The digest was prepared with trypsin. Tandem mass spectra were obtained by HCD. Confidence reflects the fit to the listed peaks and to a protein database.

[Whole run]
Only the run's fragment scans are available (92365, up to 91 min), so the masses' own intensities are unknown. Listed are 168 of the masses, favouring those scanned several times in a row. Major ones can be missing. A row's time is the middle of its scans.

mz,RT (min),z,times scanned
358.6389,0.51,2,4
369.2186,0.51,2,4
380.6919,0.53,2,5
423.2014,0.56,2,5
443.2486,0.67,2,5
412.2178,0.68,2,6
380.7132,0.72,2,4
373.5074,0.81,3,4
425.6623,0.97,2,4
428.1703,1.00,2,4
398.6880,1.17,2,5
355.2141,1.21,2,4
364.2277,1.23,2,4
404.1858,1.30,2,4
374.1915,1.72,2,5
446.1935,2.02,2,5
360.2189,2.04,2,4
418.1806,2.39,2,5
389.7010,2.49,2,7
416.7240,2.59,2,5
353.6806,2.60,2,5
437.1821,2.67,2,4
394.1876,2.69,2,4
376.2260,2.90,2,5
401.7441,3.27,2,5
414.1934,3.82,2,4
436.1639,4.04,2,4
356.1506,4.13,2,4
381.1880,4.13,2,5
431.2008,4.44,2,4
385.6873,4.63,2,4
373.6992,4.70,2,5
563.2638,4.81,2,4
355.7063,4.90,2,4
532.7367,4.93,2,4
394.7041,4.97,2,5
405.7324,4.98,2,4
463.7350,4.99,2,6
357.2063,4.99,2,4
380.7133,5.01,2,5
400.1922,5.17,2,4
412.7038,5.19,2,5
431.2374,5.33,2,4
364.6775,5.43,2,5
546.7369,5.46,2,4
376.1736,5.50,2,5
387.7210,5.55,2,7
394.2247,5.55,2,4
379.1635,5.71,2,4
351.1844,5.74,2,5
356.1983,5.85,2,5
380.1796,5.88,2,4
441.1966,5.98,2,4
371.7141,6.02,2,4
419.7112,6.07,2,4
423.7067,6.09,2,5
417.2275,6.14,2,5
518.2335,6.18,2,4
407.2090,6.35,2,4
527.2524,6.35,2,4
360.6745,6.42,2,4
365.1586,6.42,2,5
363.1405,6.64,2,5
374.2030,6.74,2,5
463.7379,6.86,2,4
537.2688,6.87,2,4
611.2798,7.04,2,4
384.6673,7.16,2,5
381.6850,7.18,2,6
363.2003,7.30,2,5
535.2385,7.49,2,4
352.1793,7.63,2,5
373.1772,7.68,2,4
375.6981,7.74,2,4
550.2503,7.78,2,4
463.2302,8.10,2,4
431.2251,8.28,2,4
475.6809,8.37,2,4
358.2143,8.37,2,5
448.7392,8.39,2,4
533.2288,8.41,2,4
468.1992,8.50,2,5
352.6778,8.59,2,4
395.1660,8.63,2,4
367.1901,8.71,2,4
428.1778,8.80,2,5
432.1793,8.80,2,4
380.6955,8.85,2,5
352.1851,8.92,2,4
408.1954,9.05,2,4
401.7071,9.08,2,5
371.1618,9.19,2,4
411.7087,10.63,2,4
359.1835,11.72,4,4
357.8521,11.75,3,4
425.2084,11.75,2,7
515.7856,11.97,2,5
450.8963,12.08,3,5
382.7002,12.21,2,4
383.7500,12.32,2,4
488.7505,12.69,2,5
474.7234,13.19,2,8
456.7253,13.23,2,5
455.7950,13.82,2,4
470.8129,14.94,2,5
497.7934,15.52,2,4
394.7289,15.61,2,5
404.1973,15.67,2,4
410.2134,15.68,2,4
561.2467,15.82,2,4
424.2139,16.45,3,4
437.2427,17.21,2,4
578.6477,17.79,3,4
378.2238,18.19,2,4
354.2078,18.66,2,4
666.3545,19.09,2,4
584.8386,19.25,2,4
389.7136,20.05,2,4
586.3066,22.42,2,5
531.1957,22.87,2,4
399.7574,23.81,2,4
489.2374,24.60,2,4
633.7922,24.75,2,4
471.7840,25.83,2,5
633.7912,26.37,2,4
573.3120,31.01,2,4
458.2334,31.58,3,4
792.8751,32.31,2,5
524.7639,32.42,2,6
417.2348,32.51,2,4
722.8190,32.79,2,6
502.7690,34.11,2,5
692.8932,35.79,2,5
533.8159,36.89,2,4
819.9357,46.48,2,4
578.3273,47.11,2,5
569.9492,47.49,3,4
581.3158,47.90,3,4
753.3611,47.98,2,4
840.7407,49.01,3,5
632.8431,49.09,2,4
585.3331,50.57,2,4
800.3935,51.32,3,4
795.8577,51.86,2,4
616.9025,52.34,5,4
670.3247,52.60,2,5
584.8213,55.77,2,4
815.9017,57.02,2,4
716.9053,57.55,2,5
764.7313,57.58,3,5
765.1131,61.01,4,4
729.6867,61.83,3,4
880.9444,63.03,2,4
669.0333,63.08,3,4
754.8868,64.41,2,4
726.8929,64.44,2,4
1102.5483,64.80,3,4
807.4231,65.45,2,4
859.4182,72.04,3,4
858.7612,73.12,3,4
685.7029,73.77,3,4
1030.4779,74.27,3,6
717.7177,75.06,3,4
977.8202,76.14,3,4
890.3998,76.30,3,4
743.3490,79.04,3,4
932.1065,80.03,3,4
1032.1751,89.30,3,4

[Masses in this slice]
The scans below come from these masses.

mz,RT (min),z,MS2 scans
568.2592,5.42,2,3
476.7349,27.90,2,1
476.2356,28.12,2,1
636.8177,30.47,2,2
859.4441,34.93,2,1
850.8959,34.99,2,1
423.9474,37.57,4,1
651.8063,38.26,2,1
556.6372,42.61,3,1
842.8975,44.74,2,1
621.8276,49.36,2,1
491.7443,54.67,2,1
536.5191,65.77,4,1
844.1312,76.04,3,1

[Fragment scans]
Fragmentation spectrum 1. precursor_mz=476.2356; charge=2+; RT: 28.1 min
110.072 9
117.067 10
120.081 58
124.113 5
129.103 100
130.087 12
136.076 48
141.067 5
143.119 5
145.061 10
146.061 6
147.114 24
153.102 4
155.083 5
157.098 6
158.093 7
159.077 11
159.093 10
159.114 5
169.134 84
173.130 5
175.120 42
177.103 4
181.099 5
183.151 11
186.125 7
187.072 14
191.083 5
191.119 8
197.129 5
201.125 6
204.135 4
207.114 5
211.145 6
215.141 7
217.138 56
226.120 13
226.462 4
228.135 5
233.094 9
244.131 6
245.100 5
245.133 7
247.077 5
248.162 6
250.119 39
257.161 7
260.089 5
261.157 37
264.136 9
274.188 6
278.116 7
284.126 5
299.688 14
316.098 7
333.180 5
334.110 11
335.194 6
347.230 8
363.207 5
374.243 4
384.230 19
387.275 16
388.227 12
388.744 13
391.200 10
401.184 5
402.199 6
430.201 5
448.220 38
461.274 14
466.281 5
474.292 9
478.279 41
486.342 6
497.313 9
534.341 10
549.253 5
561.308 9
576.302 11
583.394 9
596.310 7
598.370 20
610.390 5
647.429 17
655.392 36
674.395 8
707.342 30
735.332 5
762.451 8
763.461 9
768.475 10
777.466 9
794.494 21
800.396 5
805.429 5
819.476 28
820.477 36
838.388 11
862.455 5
Peptide call: LMMDSINK
Conf.: 0.99
Assigned peaks:
  129.103 y1-H2O
  130.087 y1-NH3
  147.114 y1
  217.138 a2
  244.131 y2-NH3
  245.133 b2
  261.157 y2
  374.243 y3
  461.274 y4
  576.302 y5
  707.342 y6
  838.388 y7

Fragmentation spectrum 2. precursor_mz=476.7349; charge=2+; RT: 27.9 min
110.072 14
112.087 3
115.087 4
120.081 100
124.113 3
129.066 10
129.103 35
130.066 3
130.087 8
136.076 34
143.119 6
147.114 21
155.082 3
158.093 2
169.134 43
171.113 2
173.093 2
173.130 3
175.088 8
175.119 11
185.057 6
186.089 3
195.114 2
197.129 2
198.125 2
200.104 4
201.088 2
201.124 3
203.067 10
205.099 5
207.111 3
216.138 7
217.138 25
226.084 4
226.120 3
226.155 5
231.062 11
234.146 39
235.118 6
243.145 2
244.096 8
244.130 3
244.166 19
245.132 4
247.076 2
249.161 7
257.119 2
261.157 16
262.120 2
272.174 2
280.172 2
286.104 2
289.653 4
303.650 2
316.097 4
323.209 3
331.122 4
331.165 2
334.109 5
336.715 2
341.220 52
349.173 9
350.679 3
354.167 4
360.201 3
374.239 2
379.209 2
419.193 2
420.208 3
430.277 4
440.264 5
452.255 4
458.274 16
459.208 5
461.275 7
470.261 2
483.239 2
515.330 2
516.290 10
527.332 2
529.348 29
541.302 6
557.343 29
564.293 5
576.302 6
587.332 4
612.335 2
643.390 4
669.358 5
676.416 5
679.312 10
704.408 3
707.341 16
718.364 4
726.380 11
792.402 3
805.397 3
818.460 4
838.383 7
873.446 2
Peptide call: LMMDSINK via the M+1 peak
Conf.: 0.90
Assigned peaks:
  129.103 y1-H2O
  130.087 y1-NH3
  147.114 y1
  217.138 a2
  243.145 y2-H2O
  244.130 y2-NH3
  245.132 b2
  261.157 y2
  374.239 y3
  461.275 y4
  576.302 y5
  707.341 y6
  838.383 y7

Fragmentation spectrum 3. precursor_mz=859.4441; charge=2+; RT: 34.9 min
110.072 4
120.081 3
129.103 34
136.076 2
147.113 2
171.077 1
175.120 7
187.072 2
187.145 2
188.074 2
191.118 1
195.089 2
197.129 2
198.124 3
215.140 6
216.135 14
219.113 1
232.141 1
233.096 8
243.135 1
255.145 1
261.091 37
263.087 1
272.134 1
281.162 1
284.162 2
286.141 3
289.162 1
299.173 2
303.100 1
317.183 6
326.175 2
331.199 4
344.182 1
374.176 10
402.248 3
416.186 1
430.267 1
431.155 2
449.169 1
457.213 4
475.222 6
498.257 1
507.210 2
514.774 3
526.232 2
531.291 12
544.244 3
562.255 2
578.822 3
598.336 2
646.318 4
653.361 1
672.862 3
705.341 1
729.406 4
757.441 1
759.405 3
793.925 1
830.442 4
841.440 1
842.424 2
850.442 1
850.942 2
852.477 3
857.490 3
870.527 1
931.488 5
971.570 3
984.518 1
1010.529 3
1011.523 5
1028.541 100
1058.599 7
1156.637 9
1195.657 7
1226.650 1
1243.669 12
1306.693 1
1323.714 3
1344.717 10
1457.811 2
Peptide call: MEITSKPTALDEINR
Conf.: 0.99
Assigned peaks:
  175.120 y1
  187.145 int(IT-CO)
  197.129 int(IT-H2O)
  198.124 int(SK-H2O)
  215.140 int(IT)
  216.135 int(SK)
  233.096 a2
  243.135 int(EI)
  261.091 b2
  272.134 y2-NH3
  289.162 y2
  299.173 int(TSK-H2O)
  317.183 int(TSK)
  326.175 int(EIT-H2O)
  344.182 int(EIT)
  374.176 b3
  402.248 y3
  430.267 int(ITSK)
  457.213 b4-H2O
  475.222 b4
  498.257 int(PTALD)
  514.774 y9++
  531.291 y4
  544.244 b5-H2O
  562.255 b5
  578.822 y10++
  646.318 y5
  672.862 y12++
  729.406 y13++
  759.405 y6
  793.925 y14++
  830.442 y7
  850.442 prec-H2O++
  850.942 prec-H2O++ isotope
  931.488 y8
  1010.529 y9-H2O
  1011.523 y9-NH3
  1028.541 y9
  1156.637 y10
  1226.650 y11-NH3
  1243.669 y11
  1344.717 y12
  1457.811 y13

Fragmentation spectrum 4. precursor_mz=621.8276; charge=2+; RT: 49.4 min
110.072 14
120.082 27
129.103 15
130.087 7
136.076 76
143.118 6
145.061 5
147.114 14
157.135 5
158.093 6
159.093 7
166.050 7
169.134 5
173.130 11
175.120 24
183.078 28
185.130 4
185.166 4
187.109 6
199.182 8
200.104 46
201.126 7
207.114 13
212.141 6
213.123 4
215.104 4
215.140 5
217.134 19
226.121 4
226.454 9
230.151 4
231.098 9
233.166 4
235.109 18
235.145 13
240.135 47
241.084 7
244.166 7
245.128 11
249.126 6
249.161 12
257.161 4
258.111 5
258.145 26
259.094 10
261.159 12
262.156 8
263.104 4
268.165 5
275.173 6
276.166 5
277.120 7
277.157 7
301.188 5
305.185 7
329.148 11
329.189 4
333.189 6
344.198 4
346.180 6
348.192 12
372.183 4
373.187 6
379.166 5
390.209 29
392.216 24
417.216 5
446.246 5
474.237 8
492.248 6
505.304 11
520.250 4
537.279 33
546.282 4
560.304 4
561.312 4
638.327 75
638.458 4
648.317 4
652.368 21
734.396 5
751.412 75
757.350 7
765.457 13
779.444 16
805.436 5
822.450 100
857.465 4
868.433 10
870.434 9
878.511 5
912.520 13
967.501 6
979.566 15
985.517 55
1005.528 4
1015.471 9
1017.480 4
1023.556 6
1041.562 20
Peptide call: GSLYALTFGASR
Conf.: 0.99
Assigned peaks:
  120.082 imm. F
  136.076 imm. Y
  145.061 b2
  157.135 int(AL-CO)
  158.093 y1-NH3
  173.130 int(SL-CO)
  175.120 y1
  185.130 int(AL)
  201.126 int(SL)
  207.114 int(YA-CO)
  215.140 int(LT)
  230.151 a3
  235.109 int(YA)
  240.135 b3-H2O
  245.128 y2-NH3
  249.126 int(TF)
  249.161 int(LY-CO)
  258.145 b3
  277.157 int(LY)
  333.189 y3
  348.192 int(LYA)
  373.187 y4-NH3
  390.209 y4
  474.237 b5-H2O
  492.248 b5
  520.250 y5-NH3
  537.279 y5
  638.327 y6
  751.412 y7
  822.450 y8
  967.501 y9-H2O
  985.517 y9

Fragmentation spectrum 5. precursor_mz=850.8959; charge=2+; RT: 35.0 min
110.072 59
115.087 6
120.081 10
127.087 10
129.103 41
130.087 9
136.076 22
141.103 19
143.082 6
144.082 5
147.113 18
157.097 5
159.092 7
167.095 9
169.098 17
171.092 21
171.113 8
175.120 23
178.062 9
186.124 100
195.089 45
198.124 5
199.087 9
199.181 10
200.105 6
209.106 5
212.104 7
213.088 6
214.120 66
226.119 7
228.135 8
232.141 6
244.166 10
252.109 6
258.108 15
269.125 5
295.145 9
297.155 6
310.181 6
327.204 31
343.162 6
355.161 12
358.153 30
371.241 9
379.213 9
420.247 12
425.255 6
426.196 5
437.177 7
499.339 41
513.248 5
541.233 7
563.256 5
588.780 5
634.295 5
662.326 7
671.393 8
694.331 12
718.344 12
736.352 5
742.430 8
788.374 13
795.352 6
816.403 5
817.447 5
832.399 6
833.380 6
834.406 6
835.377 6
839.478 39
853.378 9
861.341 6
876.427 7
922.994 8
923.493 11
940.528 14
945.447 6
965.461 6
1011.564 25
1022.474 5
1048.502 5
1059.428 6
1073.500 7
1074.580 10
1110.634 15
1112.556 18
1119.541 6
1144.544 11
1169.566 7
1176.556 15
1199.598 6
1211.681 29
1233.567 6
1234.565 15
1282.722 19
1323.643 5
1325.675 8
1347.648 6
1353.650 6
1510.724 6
Peptide call: AQGGPGGPGGLGGPM[Oxidation]DFGR
Conf.: 0.90
Assigned peaks:
  120.081 imm. F
  175.120 y1
  200.105 b2
  232.141 y2
  379.213 y3
  588.780 y12++
  694.331 y15++
  718.344 b10-H2O
  736.352 b10
  788.374 y8-CH4SO
  795.352 y7
  832.399 b11-NH3
  945.447 b13-H2O
  965.461 y9
  1022.474 y10
  1112.556 y12-CH4SO
  1176.556 y12
  1233.567 y13

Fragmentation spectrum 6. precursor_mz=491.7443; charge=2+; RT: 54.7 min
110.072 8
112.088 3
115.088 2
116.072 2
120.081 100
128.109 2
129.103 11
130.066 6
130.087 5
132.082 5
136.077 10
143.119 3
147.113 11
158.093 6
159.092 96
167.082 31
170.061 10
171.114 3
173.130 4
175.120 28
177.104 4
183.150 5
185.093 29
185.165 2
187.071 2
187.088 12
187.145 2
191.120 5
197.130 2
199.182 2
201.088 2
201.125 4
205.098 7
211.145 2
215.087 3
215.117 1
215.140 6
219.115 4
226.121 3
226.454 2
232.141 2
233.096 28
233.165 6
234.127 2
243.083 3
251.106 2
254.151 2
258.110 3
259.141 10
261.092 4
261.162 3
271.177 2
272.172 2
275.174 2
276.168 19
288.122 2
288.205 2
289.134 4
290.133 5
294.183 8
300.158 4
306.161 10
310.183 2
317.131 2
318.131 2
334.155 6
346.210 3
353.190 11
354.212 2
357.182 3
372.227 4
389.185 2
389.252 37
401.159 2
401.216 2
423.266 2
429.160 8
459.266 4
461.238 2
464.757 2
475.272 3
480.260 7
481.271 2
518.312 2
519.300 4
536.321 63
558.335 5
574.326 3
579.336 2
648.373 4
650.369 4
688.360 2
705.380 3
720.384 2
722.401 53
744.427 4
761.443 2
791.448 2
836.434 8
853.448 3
Peptide call: EMWFLTR
Conf.: 0.99
Assigned peaks:
  112.088 imm. R-NH3
  120.081 imm. F
  158.093 y1-NH3
  159.092 imm. W
  175.120 y1
  187.145 int(LT-CO)
  197.130 int(LT-H2O)
  215.140 int(LT)
  233.096 a2
  233.165 int(FL-CO)
  243.083 b2-H2O
  259.141 y2-NH3
  261.092 b2
  261.162 int(FL)
  276.168 y2
  290.133 int(MW-CO)
  306.161 int(WF-CO)
  318.131 int(MW)
  334.155 int(WF)
  353.190 y5-NH3++
  372.227 y3-NH3
  389.252 y3
  429.160 b3-H2O
  518.312 y4-H2O
  519.300 y4-NH3
  536.321 y4
  705.380 y5-NH3
  722.401 y5
  853.448 y6

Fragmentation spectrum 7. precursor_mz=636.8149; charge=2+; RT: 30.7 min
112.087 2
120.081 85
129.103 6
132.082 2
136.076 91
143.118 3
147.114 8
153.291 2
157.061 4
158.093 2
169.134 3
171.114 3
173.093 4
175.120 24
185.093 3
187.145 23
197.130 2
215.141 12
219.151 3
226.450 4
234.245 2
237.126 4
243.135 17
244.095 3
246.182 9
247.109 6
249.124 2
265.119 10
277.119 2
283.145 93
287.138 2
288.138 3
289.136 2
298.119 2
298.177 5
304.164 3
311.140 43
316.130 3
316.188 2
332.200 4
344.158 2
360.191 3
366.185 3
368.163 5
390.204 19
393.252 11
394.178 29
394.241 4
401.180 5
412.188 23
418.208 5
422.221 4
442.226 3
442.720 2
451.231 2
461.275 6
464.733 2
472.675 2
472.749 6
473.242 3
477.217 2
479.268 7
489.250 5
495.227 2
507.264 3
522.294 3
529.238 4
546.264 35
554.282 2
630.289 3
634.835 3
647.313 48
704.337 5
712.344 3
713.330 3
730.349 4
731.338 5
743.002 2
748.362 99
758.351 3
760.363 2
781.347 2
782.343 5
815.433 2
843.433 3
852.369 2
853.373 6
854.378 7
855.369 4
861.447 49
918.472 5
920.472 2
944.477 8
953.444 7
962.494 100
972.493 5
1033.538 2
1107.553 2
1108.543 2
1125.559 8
Peptide call: FYTLTTGANER
Conf.: 0.99
Assigned peaks:
  112.087 imm. R-NH3
  120.081 imm. F
  136.076 imm. Y
  158.093 y1-NH3
  175.120 y1
  187.145 int(TL-CO)
  197.130 int(TL-H2O)
  215.141 int(TL)
  237.126 int(YT-CO)
  244.095 int(NE)
  247.109 int(YT-H2O)
  265.119 int(YT)
  283.145 a2
  287.138 y2-NH3
  298.177 int(TLT-H2O)
  304.164 y2
  311.140 b2
  316.188 int(TLT)
  344.158 int(TGAN)
  394.178 b3-H2O
  401.180 y3-NH3
  412.188 b3
  418.208 y3
  422.221 y8-H2O++
  472.749 y9-H2O++
  473.242 y9-NH3++
  507.264 b4-H2O
  529.238 y5-NH3
  546.264 y5
  554.282 y10-H2O++
  630.289 y6-NH3
  647.313 y6
  730.349 y7-H2O
  731.338 y7-NH3
  748.362 y7
  843.433 y8-H2O
  861.447 y8
  944.477 y9-H2O
  962.494 y9
  1107.553 y10-H2O
  1125.559 y10

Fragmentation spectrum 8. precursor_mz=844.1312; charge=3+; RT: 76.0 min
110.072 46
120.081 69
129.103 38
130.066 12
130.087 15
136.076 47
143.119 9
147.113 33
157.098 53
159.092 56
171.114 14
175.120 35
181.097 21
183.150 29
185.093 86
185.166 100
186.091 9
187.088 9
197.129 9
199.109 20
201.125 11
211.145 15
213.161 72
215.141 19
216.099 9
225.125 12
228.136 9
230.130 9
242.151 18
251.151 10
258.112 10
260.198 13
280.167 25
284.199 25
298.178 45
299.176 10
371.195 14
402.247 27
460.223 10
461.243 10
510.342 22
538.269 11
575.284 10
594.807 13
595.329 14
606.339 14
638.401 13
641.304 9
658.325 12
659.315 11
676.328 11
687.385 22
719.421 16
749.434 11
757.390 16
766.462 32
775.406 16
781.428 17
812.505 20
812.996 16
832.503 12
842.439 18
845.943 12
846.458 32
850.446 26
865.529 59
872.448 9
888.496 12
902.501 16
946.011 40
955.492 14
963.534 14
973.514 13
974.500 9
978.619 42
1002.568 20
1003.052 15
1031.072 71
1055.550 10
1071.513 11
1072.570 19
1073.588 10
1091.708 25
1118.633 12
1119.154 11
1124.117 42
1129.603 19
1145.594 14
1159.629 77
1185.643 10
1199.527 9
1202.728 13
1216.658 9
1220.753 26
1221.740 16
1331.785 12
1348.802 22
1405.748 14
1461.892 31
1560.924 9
Peptide call: VIAWGLSLERPTMILYGIDNIR
Conf.: 0.99
Assigned peaks:
  136.076 imm. Y
  159.092 imm. W
  175.120 y1
  185.166 a2
  213.161 b2
  284.199 b3
  402.247 y3
  595.329 y10-H2O++
  687.385 y6
  781.428 y13++
  845.943 y14++
  850.446 y7
  902.501 y15++
  946.011 y16++
  963.534 y8
  1002.568 y17++
  1031.072 y18++
  1124.117 y19++
  1159.629 y20++
  1405.748 y12

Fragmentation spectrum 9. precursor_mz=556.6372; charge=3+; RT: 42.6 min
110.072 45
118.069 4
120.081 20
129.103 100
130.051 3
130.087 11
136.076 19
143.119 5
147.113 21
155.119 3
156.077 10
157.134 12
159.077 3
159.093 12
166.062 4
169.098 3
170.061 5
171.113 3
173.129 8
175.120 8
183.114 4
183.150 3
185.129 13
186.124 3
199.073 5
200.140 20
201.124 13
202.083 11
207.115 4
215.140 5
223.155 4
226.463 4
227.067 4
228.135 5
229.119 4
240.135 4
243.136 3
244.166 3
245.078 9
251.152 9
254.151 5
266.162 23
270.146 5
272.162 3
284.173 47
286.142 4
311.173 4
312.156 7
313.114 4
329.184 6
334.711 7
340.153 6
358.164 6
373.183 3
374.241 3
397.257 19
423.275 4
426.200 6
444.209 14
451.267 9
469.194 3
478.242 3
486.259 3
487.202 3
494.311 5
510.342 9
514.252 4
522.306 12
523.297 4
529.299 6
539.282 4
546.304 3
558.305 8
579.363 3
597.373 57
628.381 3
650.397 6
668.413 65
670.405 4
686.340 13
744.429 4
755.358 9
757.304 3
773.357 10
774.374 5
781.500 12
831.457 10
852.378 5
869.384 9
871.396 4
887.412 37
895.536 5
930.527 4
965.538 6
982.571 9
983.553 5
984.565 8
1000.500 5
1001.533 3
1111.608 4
Peptide call: unknown

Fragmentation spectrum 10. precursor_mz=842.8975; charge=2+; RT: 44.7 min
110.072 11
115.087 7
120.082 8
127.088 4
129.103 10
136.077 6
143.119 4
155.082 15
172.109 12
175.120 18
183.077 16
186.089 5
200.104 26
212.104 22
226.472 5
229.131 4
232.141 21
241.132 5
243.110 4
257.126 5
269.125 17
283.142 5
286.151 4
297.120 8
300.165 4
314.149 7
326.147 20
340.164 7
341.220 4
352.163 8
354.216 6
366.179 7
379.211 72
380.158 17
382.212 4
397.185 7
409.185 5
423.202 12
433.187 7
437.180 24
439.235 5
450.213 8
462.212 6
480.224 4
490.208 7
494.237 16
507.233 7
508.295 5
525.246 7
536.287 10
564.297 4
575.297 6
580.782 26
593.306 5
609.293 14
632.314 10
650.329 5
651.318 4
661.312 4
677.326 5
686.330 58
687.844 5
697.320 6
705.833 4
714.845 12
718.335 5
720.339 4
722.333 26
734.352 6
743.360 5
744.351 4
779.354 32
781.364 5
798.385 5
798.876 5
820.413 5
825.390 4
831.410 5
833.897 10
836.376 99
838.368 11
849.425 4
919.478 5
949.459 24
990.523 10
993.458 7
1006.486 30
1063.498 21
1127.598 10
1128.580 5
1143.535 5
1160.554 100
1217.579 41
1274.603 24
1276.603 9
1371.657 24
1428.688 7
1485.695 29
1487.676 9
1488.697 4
Compared with scan 5, the neutral mass is about 16.00 Da lighter. The peaks in common include scan 5's b2, y1, y2 and y3. Moved by the same mass, divided by the ion's charge: scan 5's y7 to 779.354, y9 to 949.459, y10 to 1006.486, y12 to 1160.554, y12++ to 580.782.
Peptide call: AQGGPGGPGGLGGPMDFGR
Conf.: 0.99
Assigned peaks:
  120.082 imm. F
  127.088 int(GP-CO)
  155.082 int(GP)
  172.109 a2
  175.120 y1
  183.077 b2-NH3
  186.089 int(QG)
  200.104 b2
  212.104 int(GGP)
  229.131 a3
  232.141 y2
  243.110 int(QGG)
  257.126 b3
  269.125 int(GGPG)
  286.151 a4
  297.120 b4-NH3
  314.149 b4
  340.164 int(QGGP)
  366.179 int(PGGPG)
  379.211 y3
  382.212 int(PGGLG)
  423.202 int(PGGPGG)
  439.235 int(PGGLGG)
  450.213 b6-H2O
  494.237 y4
  507.233 b7-H2O
  525.246 b7
  580.782 y12++
  609.293 y13++
  661.312 b9-H2O
  677.326 y15-H2O++
  686.330 y15++
  705.833 y16-H2O++
  714.845 y16++
  718.335 b10-H2O
  722.333 y6
  734.352 y17-H2O++
  743.360 y17++
  779.354 y7
  798.385 y18-H2O++
  798.876 y18-NH3++
  831.410 b11-H2O
  833.897 prec-H2O++
  836.376 y8
  849.425 b11
  949.459 y9
  1006.486 y10
  1063.498 y11
  1143.535 y12-NH3
  1160.554 y12
  1217.579 y13
  1274.603 y14
  1371.657 y15
  1428.688 y16
  1485.695 y17

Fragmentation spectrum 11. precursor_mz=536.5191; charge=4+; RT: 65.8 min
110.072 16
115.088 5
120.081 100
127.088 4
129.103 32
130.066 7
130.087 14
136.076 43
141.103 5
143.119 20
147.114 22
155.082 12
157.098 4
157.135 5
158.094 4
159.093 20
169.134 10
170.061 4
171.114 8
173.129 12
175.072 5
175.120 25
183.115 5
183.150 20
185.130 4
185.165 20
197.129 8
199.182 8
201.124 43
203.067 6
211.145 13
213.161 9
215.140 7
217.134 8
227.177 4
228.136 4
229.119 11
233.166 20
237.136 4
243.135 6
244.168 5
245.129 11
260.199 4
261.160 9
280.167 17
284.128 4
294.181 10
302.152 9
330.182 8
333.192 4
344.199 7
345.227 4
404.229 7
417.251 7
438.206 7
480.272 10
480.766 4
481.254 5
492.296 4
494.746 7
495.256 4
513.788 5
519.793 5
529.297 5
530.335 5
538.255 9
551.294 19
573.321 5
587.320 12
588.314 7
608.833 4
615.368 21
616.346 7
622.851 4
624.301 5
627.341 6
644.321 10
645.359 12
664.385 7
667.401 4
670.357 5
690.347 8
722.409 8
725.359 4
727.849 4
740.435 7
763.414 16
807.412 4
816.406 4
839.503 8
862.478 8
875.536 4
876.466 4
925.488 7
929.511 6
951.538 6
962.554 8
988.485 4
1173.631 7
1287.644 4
Peptide call: DIDSVFQNWLEEHINKR
Conf.: 0.99
Assigned peaks:
  110.072 imm. H
  120.081 imm. F
  158.094 y1-NH3
  159.093 imm. W
  175.120 y1
  201.124 a2
  229.119 b2
  417.251 y3
  519.793 y8++
  530.335 y4
  667.401 y5
  725.359 y11-NH3++
  807.412 y12++
  925.488 y7

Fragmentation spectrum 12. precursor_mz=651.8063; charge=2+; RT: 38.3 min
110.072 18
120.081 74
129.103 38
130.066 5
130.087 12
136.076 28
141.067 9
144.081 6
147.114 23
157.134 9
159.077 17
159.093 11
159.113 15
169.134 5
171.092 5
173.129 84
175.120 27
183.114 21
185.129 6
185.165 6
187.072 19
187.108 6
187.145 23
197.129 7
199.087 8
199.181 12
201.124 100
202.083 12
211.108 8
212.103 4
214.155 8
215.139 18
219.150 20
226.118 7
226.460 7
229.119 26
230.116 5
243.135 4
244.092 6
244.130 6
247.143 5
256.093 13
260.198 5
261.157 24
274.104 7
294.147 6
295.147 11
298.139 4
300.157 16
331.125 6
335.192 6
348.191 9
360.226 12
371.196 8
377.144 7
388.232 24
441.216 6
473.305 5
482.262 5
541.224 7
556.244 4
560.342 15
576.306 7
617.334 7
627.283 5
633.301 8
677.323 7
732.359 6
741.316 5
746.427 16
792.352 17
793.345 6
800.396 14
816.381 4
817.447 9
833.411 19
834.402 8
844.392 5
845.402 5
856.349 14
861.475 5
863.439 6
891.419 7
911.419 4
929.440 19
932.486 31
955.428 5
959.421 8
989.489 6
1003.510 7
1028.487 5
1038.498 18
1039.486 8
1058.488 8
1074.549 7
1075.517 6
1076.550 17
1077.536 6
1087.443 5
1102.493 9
Peptide call: TVFVDNADFM[Oxidation]K
Conf.: 0.99
Assigned peaks:
  120.081 imm. F
  129.103 y1-H2O
  130.087 y1-NH3
  147.114 y1
  173.129 a2
  183.114 b2-H2O
  201.124 b2
  294.147 y2
  348.191 b3
  441.216 y3
  556.244 y4
  627.283 y5
  677.323 y6-CH4SO
  741.316 y6
  792.352 y7-CH4SO
  844.392 b8-H2O
  856.349 y7
  891.419 y8-CH4SO
  955.428 y8
  1102.493 y9

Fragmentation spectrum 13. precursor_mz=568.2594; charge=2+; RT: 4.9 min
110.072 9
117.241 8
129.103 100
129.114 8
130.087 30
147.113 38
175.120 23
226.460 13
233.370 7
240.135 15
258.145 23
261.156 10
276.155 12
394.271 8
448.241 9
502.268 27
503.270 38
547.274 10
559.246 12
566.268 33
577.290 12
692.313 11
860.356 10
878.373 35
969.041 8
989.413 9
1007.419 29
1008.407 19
Peptide call: KEGEDETAEK
Conf.: 0.99
Assigned peaks:
  129.103 y1-H2O
  130.087 y1-NH3
  147.113 y1
  240.135 b2-H2O
  258.145 b2
  276.155 y2
  448.241 y4
  559.246 b5
  577.290 y5
  692.313 y6
  860.356 b8
  878.373 y8
  989.413 b9
  1007.419 y9

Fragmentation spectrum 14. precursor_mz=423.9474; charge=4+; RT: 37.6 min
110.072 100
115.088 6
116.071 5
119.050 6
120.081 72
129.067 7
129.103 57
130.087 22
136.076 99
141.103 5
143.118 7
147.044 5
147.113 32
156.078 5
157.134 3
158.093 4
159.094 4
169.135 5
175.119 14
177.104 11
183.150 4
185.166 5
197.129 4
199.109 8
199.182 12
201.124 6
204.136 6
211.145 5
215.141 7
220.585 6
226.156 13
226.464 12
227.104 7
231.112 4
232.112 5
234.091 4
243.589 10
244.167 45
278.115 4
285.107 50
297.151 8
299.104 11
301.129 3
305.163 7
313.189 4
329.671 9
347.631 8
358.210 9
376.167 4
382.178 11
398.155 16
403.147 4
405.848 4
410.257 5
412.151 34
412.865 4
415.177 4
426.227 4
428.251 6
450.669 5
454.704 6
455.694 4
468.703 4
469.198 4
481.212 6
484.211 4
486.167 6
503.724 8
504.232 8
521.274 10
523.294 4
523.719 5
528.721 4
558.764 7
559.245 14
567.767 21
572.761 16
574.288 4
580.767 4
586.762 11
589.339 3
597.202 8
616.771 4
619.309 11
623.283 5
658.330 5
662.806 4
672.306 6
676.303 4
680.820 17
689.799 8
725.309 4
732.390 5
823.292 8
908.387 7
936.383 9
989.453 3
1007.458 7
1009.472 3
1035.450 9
Peptide call: AGGFPEPEIVHYNPK with a calcium ion in place of two protons (+37.947 Da) (unlocalised)
Conf.: 0.45
Also possible: AGGFPEPELVHYNPK with a calcium ion in place of two protons (+37.947 Da) (unlocalised) 0.45
Assigned peaks (best match):
  110.072 imm. H
  120.081 imm. F
  129.067 b2
  129.103 y1-H2O
  130.087 y1-NH3
  136.076 imm. Y
  147.113 y1
  158.093 a3
  199.109 int(PE-CO)
  226.156 y2-H2O
  227.104 int(PE)
  244.167 y2
  278.115 int(YN)
  301.129 int(HY)
  329.671 y5++
  358.210 y3
  415.177 int(HYN)
  521.274 y4
  586.762 b11++
  597.202 b6
  623.283 y10-H2O++
  658.330 y5
  672.306 y11-NH3++
  680.820 y11++
  725.309 b13++
  823.292 b8
  908.387 a9
  936.383 b9
  1007.458 a10
  1035.450 b10

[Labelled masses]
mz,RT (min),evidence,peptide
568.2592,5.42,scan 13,KEGEDETAEK
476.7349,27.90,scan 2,LMMDSINK via the M+1 peak
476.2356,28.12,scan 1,LMMDSINK
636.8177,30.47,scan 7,FYTLTTGANER
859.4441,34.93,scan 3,MEITSKPTALDEINR
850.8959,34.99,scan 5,AQGGPGGPGGLGGPM[Oxidation]DFGR
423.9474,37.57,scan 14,AGGFPEPEIVHYNPK with a calcium ion in place of two protons (+37.947 Da) (unlocalised) (I or L uncertain)
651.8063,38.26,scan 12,TVFVDNADFM[Oxidation]K
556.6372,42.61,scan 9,unknown
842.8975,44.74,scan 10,AQGGPGGPGGLGGPMDFGR
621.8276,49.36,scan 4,GSLYALTFGASR
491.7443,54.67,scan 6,EMWFLTR
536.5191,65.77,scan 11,DIDSVFQNWLEEHINKR
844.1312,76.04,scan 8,VIAWGLSLERPTMILYGIDNIR